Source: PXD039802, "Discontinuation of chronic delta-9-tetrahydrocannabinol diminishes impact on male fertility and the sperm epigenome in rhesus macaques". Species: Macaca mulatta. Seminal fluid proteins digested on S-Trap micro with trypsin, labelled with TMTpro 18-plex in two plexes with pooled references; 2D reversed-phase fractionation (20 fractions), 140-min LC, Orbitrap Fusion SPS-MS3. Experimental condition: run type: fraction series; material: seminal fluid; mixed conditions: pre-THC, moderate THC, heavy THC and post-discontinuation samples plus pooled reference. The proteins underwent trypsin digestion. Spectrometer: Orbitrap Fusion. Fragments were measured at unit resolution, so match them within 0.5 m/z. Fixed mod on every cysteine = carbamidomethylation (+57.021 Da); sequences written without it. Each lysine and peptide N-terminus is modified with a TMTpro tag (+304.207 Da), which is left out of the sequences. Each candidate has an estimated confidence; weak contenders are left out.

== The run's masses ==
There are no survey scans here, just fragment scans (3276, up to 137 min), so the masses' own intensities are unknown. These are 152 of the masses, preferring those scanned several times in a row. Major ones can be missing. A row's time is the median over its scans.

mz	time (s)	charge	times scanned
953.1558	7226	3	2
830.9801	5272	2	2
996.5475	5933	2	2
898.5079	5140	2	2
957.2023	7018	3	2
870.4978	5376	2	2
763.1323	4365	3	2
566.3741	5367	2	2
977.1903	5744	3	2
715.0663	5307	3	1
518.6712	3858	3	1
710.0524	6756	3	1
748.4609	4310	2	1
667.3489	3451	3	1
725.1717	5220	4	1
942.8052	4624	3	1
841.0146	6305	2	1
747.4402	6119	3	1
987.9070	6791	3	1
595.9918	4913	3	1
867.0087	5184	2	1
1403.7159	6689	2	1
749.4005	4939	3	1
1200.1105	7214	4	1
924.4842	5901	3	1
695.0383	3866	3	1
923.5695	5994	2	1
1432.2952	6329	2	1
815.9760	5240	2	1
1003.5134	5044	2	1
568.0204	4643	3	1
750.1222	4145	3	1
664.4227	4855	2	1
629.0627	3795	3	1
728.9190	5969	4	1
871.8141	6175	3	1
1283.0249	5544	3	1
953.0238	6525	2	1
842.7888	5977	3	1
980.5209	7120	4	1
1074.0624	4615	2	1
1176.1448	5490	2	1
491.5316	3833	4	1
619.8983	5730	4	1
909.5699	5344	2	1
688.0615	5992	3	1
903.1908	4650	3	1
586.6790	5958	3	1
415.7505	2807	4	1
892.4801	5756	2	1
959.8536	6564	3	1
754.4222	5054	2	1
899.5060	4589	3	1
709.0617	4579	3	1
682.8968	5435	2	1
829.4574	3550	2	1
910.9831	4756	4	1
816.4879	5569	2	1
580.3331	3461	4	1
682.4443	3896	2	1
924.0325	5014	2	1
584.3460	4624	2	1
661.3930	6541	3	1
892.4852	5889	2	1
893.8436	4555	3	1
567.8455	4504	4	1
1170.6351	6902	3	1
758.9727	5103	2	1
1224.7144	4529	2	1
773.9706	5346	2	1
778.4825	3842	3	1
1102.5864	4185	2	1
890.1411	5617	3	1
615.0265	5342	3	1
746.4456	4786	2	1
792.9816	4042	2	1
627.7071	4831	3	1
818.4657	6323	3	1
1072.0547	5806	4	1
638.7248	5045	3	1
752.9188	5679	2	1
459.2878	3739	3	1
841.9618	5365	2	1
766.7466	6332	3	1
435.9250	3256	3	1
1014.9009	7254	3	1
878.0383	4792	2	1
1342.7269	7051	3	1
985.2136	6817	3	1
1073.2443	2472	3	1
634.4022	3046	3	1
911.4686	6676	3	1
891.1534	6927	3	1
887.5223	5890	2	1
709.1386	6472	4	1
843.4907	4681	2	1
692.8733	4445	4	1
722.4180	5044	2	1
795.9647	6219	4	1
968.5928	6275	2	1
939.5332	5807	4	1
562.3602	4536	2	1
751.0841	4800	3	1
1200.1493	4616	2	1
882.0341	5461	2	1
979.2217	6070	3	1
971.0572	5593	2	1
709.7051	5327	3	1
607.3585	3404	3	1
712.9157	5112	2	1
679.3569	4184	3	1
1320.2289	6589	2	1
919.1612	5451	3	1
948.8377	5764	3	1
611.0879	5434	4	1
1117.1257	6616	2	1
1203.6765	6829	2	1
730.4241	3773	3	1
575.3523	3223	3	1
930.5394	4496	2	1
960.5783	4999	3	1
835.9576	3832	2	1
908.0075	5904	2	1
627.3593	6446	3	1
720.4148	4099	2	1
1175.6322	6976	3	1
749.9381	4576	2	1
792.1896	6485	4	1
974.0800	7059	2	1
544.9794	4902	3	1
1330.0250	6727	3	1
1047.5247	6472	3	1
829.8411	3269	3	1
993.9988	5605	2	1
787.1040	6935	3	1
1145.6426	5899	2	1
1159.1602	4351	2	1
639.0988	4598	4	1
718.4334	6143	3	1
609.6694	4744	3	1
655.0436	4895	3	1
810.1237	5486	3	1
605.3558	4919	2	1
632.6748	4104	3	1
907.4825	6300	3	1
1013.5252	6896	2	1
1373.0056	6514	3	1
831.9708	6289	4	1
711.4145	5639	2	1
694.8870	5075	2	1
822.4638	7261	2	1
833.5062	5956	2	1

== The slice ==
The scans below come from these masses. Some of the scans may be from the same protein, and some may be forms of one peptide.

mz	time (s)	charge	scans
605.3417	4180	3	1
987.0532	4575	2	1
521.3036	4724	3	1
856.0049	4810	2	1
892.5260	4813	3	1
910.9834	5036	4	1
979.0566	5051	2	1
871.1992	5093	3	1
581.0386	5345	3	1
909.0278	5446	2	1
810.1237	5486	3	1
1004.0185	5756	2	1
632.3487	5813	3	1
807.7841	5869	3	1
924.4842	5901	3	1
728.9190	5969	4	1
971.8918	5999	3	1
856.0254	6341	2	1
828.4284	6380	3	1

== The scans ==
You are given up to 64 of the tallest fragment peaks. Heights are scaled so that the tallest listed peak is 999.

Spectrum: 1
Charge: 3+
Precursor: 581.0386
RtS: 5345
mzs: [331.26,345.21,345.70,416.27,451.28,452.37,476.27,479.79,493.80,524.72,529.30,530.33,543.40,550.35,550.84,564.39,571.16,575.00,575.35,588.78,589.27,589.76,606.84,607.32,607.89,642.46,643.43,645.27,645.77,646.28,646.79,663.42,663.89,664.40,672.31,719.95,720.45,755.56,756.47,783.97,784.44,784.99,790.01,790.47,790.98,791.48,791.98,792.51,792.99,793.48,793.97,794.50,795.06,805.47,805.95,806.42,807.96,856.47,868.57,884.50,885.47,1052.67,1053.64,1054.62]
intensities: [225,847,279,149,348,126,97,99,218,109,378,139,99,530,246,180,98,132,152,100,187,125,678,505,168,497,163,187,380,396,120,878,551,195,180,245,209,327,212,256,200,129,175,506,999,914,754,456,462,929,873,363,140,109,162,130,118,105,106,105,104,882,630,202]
Likeliest peptide: RVEPSLLLLLQR
Estimated confidence: almost certain
From: Cancer/testis antigen family 47 member B1 (CT47B1, A0A5F8A9H1)
Peak identities:
* 416.27 = y3 +LQR
* 529.30 = y4 +L
* 642.46 = y5 +L
* 755.56 = y6 +L
* 868.57 = y7 +L
* 1052.67 = y9 +PS
* 345.21 = b3^2+ +RVE
* 493.80 = b6^2+ +PSL
* 550.35 = b7^2+ +L
* 606.84 = b8^2+ +L
* 663.42 = b9^2+ +L
* 719.95 = b10^2+ +L
* 783.97 = b11^2+ +Q
* 543.40 = b2-NH3
* 672.31 = b3-NH3
* 856.47 = b5-NH3
* 575.35 = parent-H2O^3+
* 530.33 = y4 13C
* 643.43 = y5 13C
* 1053.64 = y9 13C

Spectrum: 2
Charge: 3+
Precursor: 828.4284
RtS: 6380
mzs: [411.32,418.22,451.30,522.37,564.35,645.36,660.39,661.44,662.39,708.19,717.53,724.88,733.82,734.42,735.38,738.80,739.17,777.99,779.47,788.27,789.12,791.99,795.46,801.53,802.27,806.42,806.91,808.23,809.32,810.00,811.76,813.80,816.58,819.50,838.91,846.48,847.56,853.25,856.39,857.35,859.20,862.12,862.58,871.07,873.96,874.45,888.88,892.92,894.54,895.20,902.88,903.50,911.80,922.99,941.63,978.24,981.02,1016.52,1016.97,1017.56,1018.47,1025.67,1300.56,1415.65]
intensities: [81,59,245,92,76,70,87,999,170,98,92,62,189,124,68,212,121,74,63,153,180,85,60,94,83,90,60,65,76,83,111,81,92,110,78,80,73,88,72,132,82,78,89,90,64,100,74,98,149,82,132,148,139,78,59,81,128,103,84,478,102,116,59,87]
Likeliest peptide: LWLEGNPWDCSCPLK
Estimated confidence: almost certain
From: Insulin-like growth factor-binding protein complex acid labile subunit (EGK_12354, G7NQT2)
Peak identities:
* 451.30 = y1 +K
* 564.35 = y2 +L
* 661.44 = y3 +P
* 411.32 = y4^2+ +C
* 733.82 = y9^2+
* 819.50 = y11^2+ +GN
* 418.22 = b1 +L
* 717.53 = b3 +WL
* 846.48 = b4 +E
* 903.50 = b5 +G
* 1017.56 = b6 +N
* 1300.56 = b8 +PW
* 1415.65 = b9 +D
* 788.27 = b10^2+ +C
* 911.80 = b12^2+ +SC
* 1016.97 = b14^2+ +PL
* 724.88 = y9-H2O^2+
* 779.47 = b10-H2O^2+
* 902.88 = b12-H2O^2+
* 662.39 = y3 13C
* 1018.47 = b6 13C

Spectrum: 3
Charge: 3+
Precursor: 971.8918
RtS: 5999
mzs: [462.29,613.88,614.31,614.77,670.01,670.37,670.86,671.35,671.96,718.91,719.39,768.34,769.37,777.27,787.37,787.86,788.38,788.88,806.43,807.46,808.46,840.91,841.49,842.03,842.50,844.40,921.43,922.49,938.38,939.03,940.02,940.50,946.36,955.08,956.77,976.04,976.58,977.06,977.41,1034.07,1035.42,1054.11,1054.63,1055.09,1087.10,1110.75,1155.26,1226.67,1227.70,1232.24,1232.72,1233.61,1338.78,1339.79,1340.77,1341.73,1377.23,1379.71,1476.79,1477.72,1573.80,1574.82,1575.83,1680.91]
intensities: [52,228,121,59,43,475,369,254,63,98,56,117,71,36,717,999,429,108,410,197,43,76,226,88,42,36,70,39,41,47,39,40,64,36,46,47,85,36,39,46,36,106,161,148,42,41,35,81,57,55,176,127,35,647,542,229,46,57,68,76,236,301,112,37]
Likeliest peptide: KADVGFLPPFPTLDPEEK picked at isotope +1
Estimated confidence: almost certain
From: Afamin (AFM, A0A5F7ZHW4)
Peak identities:
* 806.43 = y4
* 921.43 = y5 +D
* 1232.72 = y8 +PTL
* 1379.71 = y9 +F
* 1476.79 = y10 +P
* 1573.80 = y11 +P
* 787.86 = y11^2+
* 462.29 = b3^2+ +KAD
* 1226.67 = b6 +VGF
* 613.88 = b6^2+
* 1339.79 = b7 +L
* 670.37 = b7^2+
* 718.91 = b8^2+ +P
* 1680.91 = b10 +PF
* 841.49 = b10^2+
* 1054.11 = b14^2+
* 807.46 = y4 13C
* 922.49 = y5 13C
* 1227.70 = b6 13C
* 1233.61 = y8 13C
* 1340.77 = b7 13C
* 1477.72 = y10 13C

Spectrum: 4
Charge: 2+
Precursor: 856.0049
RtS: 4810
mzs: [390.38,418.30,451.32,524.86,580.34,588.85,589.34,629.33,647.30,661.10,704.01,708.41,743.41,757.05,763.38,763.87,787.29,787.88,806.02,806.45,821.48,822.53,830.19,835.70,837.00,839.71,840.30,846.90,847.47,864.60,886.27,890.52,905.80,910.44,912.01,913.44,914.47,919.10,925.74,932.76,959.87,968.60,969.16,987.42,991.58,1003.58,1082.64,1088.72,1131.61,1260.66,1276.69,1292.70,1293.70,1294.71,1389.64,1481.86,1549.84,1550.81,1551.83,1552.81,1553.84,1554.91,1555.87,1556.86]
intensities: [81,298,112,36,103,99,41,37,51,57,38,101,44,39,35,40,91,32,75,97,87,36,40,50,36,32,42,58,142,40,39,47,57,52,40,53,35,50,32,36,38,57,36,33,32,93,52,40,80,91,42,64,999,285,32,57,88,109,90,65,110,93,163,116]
Likeliest peptide: LPNNFLQEK
Estimated confidence: almost certain
From: Afamin (AFM, A0A5F7ZHW4)
Peak identities:
* 451.32 = y1 +K
* 580.34 = y2 +E
* 708.41 = y3 +Q
* 821.48 = y4 +L
* 968.60 = y5 +F
* 1082.64 = y6 +N
* 1293.70 = y8 +PN
* 647.30 = y8^2+
* 418.30 = b1 +L
* 629.33 = b3 +PN
* 743.41 = b4 +N
* 890.52 = b5 +F
* 1003.58 = b6 +L
* 1131.61 = b7 +Q
* 1260.66 = b8 +E
* 1276.69 = y8-NH3
* 390.38 = a1
* 822.53 = y4 13C
* 1294.71 = y8 13C

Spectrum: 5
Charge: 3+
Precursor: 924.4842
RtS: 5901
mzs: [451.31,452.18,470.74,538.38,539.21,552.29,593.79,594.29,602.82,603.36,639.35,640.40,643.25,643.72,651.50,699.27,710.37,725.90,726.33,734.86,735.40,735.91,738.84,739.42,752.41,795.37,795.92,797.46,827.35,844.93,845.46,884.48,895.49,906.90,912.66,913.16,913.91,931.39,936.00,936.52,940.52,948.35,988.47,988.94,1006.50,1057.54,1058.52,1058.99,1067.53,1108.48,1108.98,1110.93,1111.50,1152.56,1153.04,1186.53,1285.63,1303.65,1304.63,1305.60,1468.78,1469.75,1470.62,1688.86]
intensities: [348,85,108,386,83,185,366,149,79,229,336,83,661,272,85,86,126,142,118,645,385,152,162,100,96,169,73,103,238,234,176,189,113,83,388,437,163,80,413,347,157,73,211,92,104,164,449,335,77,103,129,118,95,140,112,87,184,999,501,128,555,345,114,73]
Likeliest peptide: CSFQIYTVPWQGTM(+15.99)TLSK
Estimated confidence: almost certain
From: Cystatin-C (CST3, O19092)
Peak identities:
* 451.31 = y1 +K
* 538.38 = y2 +S
* 651.50 = y3 +L
* 752.41 = y4 +T
* 1057.54 = y7 +GTM(+15.99)
* 1468.78 = y10 +PWQ
* 734.86 = y10^2+
* 1110.93 = y16^2+
* 552.29 = b2 +CS
* 699.27 = b3 +F
* 827.35 = b4 +Q
* 940.52 = b5 +I
* 470.74 = b5^2+
* 602.82 = b7^2+ +YT
* 1303.65 = b8 +V
* 725.90 = y10-H2O^2+
* 1186.53 = b7-H2O
* 1285.63 = b8-H2O
* 452.18 = y1 13C
* 539.21 = y2 13C
* 1304.63 = b8 13C
* 1469.75 = y10 13C

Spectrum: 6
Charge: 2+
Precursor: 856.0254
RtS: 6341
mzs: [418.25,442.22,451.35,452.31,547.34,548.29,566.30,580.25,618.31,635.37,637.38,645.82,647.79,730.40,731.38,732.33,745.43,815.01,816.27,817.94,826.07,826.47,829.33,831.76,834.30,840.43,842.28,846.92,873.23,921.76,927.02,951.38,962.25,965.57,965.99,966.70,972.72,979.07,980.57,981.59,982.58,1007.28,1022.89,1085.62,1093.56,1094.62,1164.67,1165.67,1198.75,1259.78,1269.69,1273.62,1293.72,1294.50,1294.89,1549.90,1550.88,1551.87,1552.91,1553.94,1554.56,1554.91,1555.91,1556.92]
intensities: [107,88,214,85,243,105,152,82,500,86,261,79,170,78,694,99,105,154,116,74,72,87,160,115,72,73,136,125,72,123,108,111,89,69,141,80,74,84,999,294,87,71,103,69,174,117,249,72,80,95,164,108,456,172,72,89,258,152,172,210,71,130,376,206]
Likeliest peptide: LEALPGSLLAPLGR
Estimated confidence: almost certain
From: Insulin-like growth factor-binding protein complex acid labile subunit (EGK_12354, G7NQT2)
Peak identities:
* 442.22 = y4
* 826.47 = y8
* 980.57 = y10 +PG
* 1093.56 = y11 +L
* 1164.67 = y12 +A
* 1293.72 = y13 +E
* 418.25 = b1 +L
* 547.34 = b2 +E
* 618.31 = b3 +A
* 731.38 = b4 +L
* 972.72 = b7 +PGS
* 1085.62 = b8 +L
* 1198.75 = b9 +L
* 1269.69 = b10 +A
* 846.92 = parent-H2O^2+
* 548.29 = b2 13C
* 732.33 = b4 13C
* 981.59 = y10 13C
* 1094.62 = y11 13C
* 1165.67 = y12 13C

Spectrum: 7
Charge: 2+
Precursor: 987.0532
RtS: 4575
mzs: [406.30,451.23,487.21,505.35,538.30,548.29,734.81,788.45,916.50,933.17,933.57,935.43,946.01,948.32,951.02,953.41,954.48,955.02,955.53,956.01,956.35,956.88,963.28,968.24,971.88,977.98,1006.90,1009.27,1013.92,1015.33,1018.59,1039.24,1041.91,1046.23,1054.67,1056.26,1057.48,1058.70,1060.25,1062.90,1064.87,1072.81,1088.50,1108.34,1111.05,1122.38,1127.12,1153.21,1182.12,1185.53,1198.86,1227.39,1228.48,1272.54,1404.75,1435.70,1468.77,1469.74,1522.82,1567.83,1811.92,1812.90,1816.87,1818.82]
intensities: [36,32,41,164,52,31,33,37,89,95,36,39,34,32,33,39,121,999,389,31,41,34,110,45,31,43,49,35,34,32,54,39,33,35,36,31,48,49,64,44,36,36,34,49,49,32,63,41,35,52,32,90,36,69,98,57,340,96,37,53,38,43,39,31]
Compared with scan 5, this peptide measures about 798.34 Da lighter. Recurring here: scan 5's y1, y2, y10 and y10^2+. Moved by the same mass: scan 5's b8 to 505.35 (b2 here).
Likeliest peptide: TVPWQGTM(+15.99)TLSK
Estimated confidence: almost certain
From: Cystatin-C (CST3, O19092)
Peak identities:
* 451.23 = y1 +K
* 538.30 = y2 +S
* 1185.53 = y8
* 1468.77 = y10 +PW
* 734.81 = y10^2+
* 1567.83 = y11 +V
* 406.30 = b1 +T
* 505.35 = b2 +V
* 788.45 = b4 +PW
* 916.50 = b5 +Q
* 1435.70 = b10
* 1522.82 = b11 +S
* 487.21 = b2-H2O
* 955.53 = b6-H2O
* 977.98 = parent-H2O^2+
* 1469.74 = y10 13C

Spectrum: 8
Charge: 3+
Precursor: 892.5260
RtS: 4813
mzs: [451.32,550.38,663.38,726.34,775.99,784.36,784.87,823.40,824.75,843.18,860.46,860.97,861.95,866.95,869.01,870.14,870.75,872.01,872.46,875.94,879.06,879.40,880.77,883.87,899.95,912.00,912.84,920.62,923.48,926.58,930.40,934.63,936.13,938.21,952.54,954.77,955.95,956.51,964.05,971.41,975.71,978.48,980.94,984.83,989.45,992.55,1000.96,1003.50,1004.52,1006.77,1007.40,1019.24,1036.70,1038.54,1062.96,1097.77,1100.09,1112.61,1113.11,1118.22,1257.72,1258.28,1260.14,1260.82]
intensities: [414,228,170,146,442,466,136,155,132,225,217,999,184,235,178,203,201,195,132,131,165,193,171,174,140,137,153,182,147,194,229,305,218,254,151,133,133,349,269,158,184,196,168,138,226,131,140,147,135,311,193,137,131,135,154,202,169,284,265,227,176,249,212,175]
Likeliest peptide: none found

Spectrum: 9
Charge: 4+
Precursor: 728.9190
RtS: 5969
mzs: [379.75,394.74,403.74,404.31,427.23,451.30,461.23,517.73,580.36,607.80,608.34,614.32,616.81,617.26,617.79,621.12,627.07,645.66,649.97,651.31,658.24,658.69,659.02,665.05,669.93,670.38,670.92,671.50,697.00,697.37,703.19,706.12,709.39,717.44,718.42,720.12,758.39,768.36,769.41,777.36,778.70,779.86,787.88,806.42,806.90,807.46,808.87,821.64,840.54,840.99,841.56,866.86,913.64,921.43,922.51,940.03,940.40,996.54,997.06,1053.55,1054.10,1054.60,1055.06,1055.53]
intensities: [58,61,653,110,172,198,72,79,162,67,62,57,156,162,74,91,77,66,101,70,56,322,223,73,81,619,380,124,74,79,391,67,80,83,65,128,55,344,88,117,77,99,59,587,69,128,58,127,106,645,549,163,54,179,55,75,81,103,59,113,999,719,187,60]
Likeliest peptide: KADVGFLPPFPTLDPEEK
Estimated confidence: almost certain
From: Afamin (AFM, A0A5F7ZHW4)
Peak identities:
* 451.30 = y1 +K
* 580.36 = y2 +E
* 709.39 = y3 +E
* 806.42 = y4 +P
* 403.74 = y4^2+
* 921.43 = y5 +D
* 461.23 = y5^2+
* 517.73 = y6^2+ +L
* 616.81 = y8^2+ +PT
* 670.38 = b7^2+
* 840.99 = b10^2+ +PPF
* 940.40 = b12^2+ +PT
* 996.54 = b13^2+ +L
* 1054.10 = b14^2+ +D
* 922.51 = y5 13C

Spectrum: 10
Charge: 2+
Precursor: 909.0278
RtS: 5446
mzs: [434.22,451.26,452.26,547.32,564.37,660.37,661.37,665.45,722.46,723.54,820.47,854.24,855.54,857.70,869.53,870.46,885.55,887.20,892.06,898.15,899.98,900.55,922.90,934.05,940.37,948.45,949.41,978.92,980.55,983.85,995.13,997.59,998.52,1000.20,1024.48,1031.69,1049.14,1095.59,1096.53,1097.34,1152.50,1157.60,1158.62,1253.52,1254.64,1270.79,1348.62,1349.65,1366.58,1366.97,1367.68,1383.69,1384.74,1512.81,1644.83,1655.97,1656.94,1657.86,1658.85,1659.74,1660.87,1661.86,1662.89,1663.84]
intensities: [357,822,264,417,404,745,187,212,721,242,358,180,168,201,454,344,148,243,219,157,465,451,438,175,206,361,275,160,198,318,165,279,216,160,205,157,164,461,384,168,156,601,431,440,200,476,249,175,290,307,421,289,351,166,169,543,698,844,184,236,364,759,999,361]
Likeliest peptide: ELLCQFGTLK
Estimated confidence: almost certain
From: CD177 molecule (CD177, F7H098)
Peak identities:
* 451.26 = y1 +K
* 564.37 = y2 +L
* 665.45 = y3 +T
* 722.46 = y4 +G
* 869.53 = y5 +F
* 997.59 = y6 +Q
* 1157.60 = y7 +C
* 1270.79 = y8 +L
* 1383.69 = y9 +L
* 434.22 = b1 +E
* 547.32 = b2 +L
* 660.37 = b3 +L
* 820.47 = b4 +C
* 948.45 = b5 +Q
* 1095.59 = b6 +F
* 1152.50 = b7 +G
* 1253.52 = b8 +T
* 1366.58 = b9 +L
* 980.55 = y6-NH3
* 1348.62 = b9-H2O
* 899.98 = parent-H2O^2+
* 452.26 = y1 13C
* 661.37 = b3 13C
* 723.54 = y4 13C
* 949.41 = b5 13C
* 998.52 = y6 13C
* 1096.53 = b6 13C
* 1158.62 = y7 13C
* 1254.64 = b8 13C

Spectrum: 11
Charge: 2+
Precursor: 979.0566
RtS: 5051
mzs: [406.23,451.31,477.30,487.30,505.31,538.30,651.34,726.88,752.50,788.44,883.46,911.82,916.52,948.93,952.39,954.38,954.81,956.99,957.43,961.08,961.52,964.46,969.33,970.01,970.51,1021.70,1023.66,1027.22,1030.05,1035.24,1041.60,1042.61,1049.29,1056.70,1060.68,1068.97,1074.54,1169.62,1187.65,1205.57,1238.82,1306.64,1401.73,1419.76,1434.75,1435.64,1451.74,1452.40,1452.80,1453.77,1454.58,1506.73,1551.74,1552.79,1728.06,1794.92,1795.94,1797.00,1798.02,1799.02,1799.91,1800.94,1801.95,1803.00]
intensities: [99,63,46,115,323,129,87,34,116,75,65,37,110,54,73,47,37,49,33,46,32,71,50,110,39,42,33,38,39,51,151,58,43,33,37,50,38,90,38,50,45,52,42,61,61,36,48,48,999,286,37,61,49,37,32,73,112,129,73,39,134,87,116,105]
Against scan 7, the neutral mass is about 15.99 Da lighter. The peaks in common include that scan's b1, b2, b4, b5, y1 and y2. Shifted by that mass, divided by the ion's charge: scan 7's b10 to 1419.76, b11 to 1506.73, y8 to 1169.62, y10 to 1452.80, y10^2+ to 726.88.
Likeliest peptide: TVPWQGTMTLSK
Estimated confidence: almost certain
From: Cystatin-C (CST3, O19092)
Peak identities:
* 451.31 = y1 +K
* 538.30 = y2 +S
* 651.34 = y3 +L
* 752.50 = y4 +T
* 883.46 = y5 +M
* 1041.60 = y7 +GT
* 1169.62 = y8 +Q
* 1452.80 = y10 +PW
* 726.88 = y10^2+
* 1551.74 = y11 +V
* 406.23 = b1 +T
* 505.31 = b2 +V
* 788.44 = b4 +PW
* 916.52 = b5 +Q
* 1074.54 = b7 +GT
* 1205.57 = b8 +M
* 1306.64 = b9 +T
* 1419.76 = b10 +L
* 1506.73 = b11 +S
* 1023.66 = y7-H2O
* 1434.75 = y10-H2O
* 487.30 = b2-H2O
* 1056.70 = b7-H2O
* 1187.65 = b8-H2O
* 1401.73 = b10-H2O
* 477.30 = a2
* 970.01 = parent-H2O^2+
* 1042.61 = y7 13C
* 1453.77 = y10 13C
* 1552.79 = y11 13C

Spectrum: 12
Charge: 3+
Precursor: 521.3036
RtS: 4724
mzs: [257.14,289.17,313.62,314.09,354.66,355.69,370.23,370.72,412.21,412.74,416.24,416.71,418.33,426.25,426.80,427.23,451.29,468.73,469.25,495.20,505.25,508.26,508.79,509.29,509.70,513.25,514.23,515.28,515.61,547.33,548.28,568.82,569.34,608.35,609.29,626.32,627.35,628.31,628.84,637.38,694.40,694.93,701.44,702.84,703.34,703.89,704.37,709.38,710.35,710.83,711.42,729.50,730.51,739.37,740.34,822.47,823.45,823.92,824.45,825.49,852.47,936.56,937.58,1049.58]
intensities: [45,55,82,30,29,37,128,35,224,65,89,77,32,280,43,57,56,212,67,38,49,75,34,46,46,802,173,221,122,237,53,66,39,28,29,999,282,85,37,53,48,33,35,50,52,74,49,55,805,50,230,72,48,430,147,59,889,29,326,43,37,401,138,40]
Likeliest peptide: LEYLLLSHNR
Estimated confidence: almost certain
From: Insulin-like growth factor-binding protein complex acid labile subunit (EGK_12354, G7NQT2)
Peak identities:
* 289.17 = y2 +NR
* 426.25 = y3 +H
* 513.25 = y4 +S
* 257.14 = y4^2+
* 626.32 = y5 +L
* 313.62 = y5^2+
* 739.37 = y6 +L
* 370.23 = y6^2+
* 852.47 = y7 +L
* 426.80 = y7^2+
* 508.26 = y8^2+ +Y
* 418.33 = b1 +L
* 547.33 = b2 +E
* 710.35 = b3 +Y
* 823.45 = b4 +L
* 412.21 = b4^2+
* 936.56 = b5 +L
* 468.73 = b5^2+
* 1049.58 = b6 +L
* 568.82 = b7^2+ +S
* 637.38 = b8^2+ +H
* 694.40 = b9^2+ +N
* 495.20 = y4-H2O
* 608.35 = y5-H2O
* 515.28 = parent-H2O^3+
* 514.23 = y4 13C
* 548.28 = b2 13C
* 627.35 = y5 13C
* 740.34 = y6 13C
* 937.58 = b5 13C

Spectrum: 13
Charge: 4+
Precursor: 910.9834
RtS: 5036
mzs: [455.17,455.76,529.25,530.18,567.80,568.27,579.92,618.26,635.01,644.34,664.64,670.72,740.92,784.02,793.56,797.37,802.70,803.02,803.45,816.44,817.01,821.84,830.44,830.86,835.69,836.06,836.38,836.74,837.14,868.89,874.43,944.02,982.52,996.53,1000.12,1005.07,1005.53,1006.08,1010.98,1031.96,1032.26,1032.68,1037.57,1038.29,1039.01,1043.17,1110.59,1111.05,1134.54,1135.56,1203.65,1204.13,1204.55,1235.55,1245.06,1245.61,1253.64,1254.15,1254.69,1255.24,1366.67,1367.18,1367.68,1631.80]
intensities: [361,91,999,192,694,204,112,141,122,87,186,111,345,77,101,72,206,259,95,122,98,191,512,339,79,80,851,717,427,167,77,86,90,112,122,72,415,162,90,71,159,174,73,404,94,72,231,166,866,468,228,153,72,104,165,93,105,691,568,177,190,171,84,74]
Likeliest peptide: HKDFCNNLVTTAPLWTPQPPADPGSLR
Estimated confidence: highly likely
From: CD177 molecule (CD177, F7H098)
Peak identities:
* 529.25 = y5
* 644.34 = y6 +D
* 455.17 = y9^2+ +PPA
* 1037.57 = y10 +Q
* 1134.54 = y11 +P
* 567.80 = y11^2+
* 1235.55 = y12 +T
* 618.26 = y12^2+
* 1631.80 = y15 +PLW
* 816.44 = y15^2+
* 874.43 = b2 +HK
* 1005.53 = b12^2+
* 1110.59 = b14^2+ +PL
* 740.92 = b14^3+
* 1203.65 = b15^2+ +W
* 803.02 = b15^3+
* 1254.15 = b16^2+ +T
* 836.74 = b16^3+
* 1366.67 = b18^2+ +PQ
* 1000.12 = b21^3+ +PPA
* 1038.29 = b22^3+ +D
* 868.89 = b9^2+ or b17^3+
* 944.02 = b19^3+ or y18-H2O^2+
* 530.18 = y5 13C
* 1135.56 = y11 13C

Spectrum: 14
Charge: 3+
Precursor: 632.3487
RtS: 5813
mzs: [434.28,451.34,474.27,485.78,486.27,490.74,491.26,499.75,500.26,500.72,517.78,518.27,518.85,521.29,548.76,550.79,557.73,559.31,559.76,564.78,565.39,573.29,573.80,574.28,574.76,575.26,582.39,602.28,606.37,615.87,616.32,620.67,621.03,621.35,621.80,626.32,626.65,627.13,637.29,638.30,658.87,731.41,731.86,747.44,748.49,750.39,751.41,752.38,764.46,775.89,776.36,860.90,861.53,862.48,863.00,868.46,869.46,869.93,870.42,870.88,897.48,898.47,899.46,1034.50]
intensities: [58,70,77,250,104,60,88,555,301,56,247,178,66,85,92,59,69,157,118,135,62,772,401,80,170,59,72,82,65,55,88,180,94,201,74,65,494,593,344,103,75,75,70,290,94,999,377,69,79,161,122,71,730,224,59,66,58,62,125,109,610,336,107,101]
Likeliest peptide: ESLLNHFLYEVAR
Estimated confidence: almost certain
From: Afamin (AFM, A0A5F7ZHW4)
Peak identities:
* 474.27 = y4
* 637.29 = y5 +Y
* 750.39 = y6 +L
* 897.48 = y7 +F
* 1034.50 = y8 +H
* 517.78 = y8^2+
* 731.41 = y12^2+
* 434.28 = b1 +E
* 521.29 = b2 +S
* 747.44 = b4 +LL
* 861.53 = b5 +N
* 499.75 = b6^2+ +H
* 573.29 = b7^2+ +F
* 775.89 = b10^2+ +LYE
* 860.90 = b12^2+ +VA
* 616.32 = b3-H2O
* 621.03 = b8-H2O^2+
* 606.37 = a3
* 626.65 = parent-H2O^3+
* 638.30 = y5 13C
* 748.49 = b4 13C
* 751.41 = y6 13C
* 862.48 = b5 13C
* 898.47 = y7 13C

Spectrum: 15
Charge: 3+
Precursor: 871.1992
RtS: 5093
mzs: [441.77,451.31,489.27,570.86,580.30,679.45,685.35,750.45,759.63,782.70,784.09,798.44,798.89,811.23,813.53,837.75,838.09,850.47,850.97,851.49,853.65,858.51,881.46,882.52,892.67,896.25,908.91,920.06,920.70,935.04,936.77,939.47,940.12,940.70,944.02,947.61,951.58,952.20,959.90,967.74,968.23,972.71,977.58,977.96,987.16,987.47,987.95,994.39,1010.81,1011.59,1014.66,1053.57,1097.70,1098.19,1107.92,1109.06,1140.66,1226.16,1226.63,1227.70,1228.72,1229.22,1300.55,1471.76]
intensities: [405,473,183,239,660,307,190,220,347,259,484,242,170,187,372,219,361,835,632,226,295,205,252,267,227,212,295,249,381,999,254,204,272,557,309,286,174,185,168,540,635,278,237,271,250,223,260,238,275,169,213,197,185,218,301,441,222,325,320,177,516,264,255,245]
Likeliest peptide: IAPQLSSEELVSLGKK
Estimated confidence: highly likely
From: Afamin (AFM, A0A5F7ZHW4)
Peak identities:
* 451.31 = y1 +K
* 940.70 = y3 +GK
* 1140.66 = y5 +SL
* 570.86 = y5^2+
* 1097.70 = y15^2+
* 489.27 = b2 +IA
* 1471.76 = b11

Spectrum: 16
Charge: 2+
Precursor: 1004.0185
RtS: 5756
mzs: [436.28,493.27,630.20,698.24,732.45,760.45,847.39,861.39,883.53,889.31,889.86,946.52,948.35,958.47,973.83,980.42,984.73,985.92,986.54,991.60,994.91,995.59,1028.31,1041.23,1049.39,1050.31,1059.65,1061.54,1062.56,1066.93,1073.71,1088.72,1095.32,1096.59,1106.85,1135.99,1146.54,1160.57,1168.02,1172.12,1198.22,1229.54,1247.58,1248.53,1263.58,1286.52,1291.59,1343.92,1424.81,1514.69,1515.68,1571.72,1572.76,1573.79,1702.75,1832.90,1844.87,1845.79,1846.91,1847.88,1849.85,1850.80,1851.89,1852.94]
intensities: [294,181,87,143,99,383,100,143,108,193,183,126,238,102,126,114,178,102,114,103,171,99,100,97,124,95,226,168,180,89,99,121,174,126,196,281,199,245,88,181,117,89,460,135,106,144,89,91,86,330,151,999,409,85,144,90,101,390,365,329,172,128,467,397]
Likeliest peptide: MGPGLSVLSYTYVCR
Estimated confidence: almost certain
From: CD177 molecule (CD177, F7H098)
Peak identities:
* 698.24 = y5
* 861.39 = y6 +Y
* 948.35 = y7 +S
* 1061.54 = y8 +L
* 1160.57 = y9 +V
* 1247.58 = y10 +S
* 1514.69 = y13 +PGL
* 1571.72 = y14 +G
* 436.28 = b1 +M
* 493.27 = b2 +G
* 760.45 = b5 +PGL
* 847.39 = b6 +S
* 946.52 = b7 +V
* 1059.65 = b8 +L
* 1146.54 = b9 +S
* 1832.90 = b14
* 1229.54 = y10-H2O
* 1291.59 = b10-H2O
* 732.45 = a5
* 994.91 = parent-H2O^2+
* 1248.53 = y10 13C
* 1515.68 = y13 13C
* 1572.76 = y14 13C

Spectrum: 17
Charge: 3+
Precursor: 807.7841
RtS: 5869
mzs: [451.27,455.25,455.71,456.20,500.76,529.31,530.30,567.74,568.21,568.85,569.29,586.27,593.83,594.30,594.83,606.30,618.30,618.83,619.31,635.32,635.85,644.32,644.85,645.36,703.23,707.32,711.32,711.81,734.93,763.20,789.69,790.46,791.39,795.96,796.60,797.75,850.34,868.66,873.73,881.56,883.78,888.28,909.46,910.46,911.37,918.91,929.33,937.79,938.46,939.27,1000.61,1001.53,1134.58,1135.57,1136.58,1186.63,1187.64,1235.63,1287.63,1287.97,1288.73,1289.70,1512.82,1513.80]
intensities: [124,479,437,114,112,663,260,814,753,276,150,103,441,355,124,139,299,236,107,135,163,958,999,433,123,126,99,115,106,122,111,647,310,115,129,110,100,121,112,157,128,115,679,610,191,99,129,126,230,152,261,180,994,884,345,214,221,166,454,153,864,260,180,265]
Against scan 13, the neutral mass is about 1219.57 Da lighter. Shared peaks include scan 13's y5, y6, y9^2+, y11, y11^2+ and y12.
Likeliest peptide: LVTTAPLWTPQPPADPGSLR
Estimated confidence: highly likely
From: CD177 molecule (CD177, F7H098)
Peak identities:
* 529.31 = y5
* 644.32 = y6 +D
* 909.46 = y9 +PPA
* 455.25 = y9^2+
* 1134.58 = y11 +PQ
* 567.74 = y11^2+
* 1235.63 = y12 +T
* 711.81 = y13^2+ +W
* 790.46 = b5
* 1000.61 = b7 +PL
* 1186.63 = b8 +W
* 1287.63 = b9 +T
* 1512.82 = b11 +PQ
* 796.60 = b12-H2O^2+
* 618.30 = b3 or y12^2+
* 530.30 = y5 13C
* 791.39 = b5 13C
* 1001.53 = b7 13C
* 1135.57 = y11 13C

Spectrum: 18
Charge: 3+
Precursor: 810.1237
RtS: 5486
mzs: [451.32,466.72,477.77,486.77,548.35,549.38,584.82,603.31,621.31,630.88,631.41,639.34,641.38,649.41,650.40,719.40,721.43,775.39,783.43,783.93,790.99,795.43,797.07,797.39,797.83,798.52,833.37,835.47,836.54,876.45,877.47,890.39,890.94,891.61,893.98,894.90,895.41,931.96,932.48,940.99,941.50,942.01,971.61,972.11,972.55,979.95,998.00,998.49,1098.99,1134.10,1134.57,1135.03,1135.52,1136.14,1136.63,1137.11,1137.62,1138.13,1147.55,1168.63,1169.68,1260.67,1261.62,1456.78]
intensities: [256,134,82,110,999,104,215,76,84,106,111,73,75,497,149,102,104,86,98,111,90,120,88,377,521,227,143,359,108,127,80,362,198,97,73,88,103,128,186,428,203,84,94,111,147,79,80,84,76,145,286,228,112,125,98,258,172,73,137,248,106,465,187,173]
Likeliest peptide: EVWNVSQLPVHWTPK
Estimated confidence: almost certain
From: CD177 molecule (CD177, F7H098)
Peak identities:
* 451.32 = y1 +K
* 548.35 = y2 +P
* 649.41 = y3 +T
* 835.47 = y4 +W
* 972.55 = y5 +H
* 486.77 = y5^2+
* 1168.63 = y7 +PV
* 584.82 = y7^2+
* 641.38 = y8^2+ +L
* 998.49 = y14^2+
* 719.40 = b3 +EVW
* 833.37 = b4 +N
* 932.48 = b5 +V
* 1147.55 = b7 +SQ
* 1260.67 = b8 +L
* 630.88 = b8^2+
* 1456.78 = b10 +PV
* 797.83 = b11^2+ +H
* 890.39 = b12^2+ +W
* 940.99 = b13^2+ +T
* 931.96 = b13-H2O^2+
* 549.38 = y2 13C
* 650.40 = y3 13C
* 836.54 = y4 13C
* 1169.68 = y7 13C
* 1261.62 = b8 13C

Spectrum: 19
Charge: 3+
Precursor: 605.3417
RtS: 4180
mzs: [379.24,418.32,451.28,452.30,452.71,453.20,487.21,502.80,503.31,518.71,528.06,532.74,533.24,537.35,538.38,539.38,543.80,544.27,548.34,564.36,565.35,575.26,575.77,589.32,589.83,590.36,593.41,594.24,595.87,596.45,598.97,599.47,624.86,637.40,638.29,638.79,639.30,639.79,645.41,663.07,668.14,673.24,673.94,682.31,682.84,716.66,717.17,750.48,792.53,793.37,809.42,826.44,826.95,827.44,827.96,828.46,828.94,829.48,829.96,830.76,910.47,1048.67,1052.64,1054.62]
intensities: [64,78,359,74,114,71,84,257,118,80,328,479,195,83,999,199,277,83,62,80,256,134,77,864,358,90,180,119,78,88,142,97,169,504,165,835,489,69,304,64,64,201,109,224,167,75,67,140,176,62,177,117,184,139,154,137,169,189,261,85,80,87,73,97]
Likeliest peptide: SIHDFCLVSK
Estimated confidence: almost certain
From: Kunitz-type protease inhibitor 2 (SPINT2, H9EX54)
Peak identities:
* 451.28 = y1 +K
* 538.38 = y2 +S
* 637.40 = y3 +V
* 750.48 = y4 +L
* 910.47 = y5 +C
* 379.24 = b4^2+
* 452.71 = b5^2+ +F
* 532.74 = b6^2+ +C
* 589.32 = b7^2+ +L
* 638.79 = b8^2+ +V
* 682.31 = b9^2+ +S
* 487.21 = b2-H2O
* 599.47 = parent-H2O^3+
* 452.30 = y1 13C
* 539.38 = y2 13C
* 638.29 = y3 13C

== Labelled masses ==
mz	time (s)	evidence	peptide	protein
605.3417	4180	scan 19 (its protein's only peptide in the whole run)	SIHDFCLVSK	SPINT2 (rests on one peptide)
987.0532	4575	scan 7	TVPWQGTM(+15.99)TLSK	CST3
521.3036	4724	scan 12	LEYLLLSHNR	Insulin-like growth factor-binding protein complex acid labile subunit (G7NQT2)
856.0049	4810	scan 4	LPNNFLQEK	AFM
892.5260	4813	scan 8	no label	-
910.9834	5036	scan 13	HKDFCNNLVTTAPLWTPQPPADPGSLR	CD177
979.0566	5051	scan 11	TVPWQGTMTLSK	CST3
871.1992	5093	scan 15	IAPQLSSEELVSLGKK	AFM
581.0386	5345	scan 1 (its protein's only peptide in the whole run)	RVEPSLLLLLQR	CT47B1 (rests on one peptide)
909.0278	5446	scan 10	ELLCQFGTLK	CD177
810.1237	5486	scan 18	EVWNVSQLPVHWTPK	CD177
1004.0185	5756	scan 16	MGPGLSVLSYTYVCR	CD177
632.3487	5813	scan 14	ESLLNHFLYEVAR	AFM
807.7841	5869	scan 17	LVTTAPLWTPQPPADPGSLR	CD177
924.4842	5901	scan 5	CSFQIYTVPWQGTM(+15.99)TLSK	CST3
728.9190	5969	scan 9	KADVGFLPPFPTLDPEEK	AFM
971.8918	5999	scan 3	KADVGFLPPFPTLDPEEK picked at isotope +1	AFM
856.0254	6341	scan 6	LEALPGSLLAPLGR	Insulin-like growth factor-binding protein complex acid labile subunit (G7NQT2)
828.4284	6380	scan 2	LWLEGNPWDCSCPLK	Insulin-like growth factor-binding protein complex acid labile subunit (G7NQT2)

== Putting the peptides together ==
- Scans 2, 6 and 12: 3 peptides of Insulin-like growth factor-binding protein complex acid labile subunit (EGK_12354, G7NQT2). These scans cover residues 517-526, 551-564 and 588-602 of its 662 residues.
- Scans 3, 4, 9, 14 and 15: 4 peptides of Afamin (AFM, A0A5F7ZHW4). These scans cover residues 89-97, 130-147, 156-168 and 438-453 of its 607 residues.
- Scans 5, 7 and 11: 2 peptides of Cystatin-C (CST3, O19092). These scans cover residues 123-140 of its 146 residues.
- Scans 10, 13, 16, 17 and 18: 5 peptides of CD177 molecule (CD177, F7H098). These scans cover residues 115-156 and 234-258 of its 424 residues.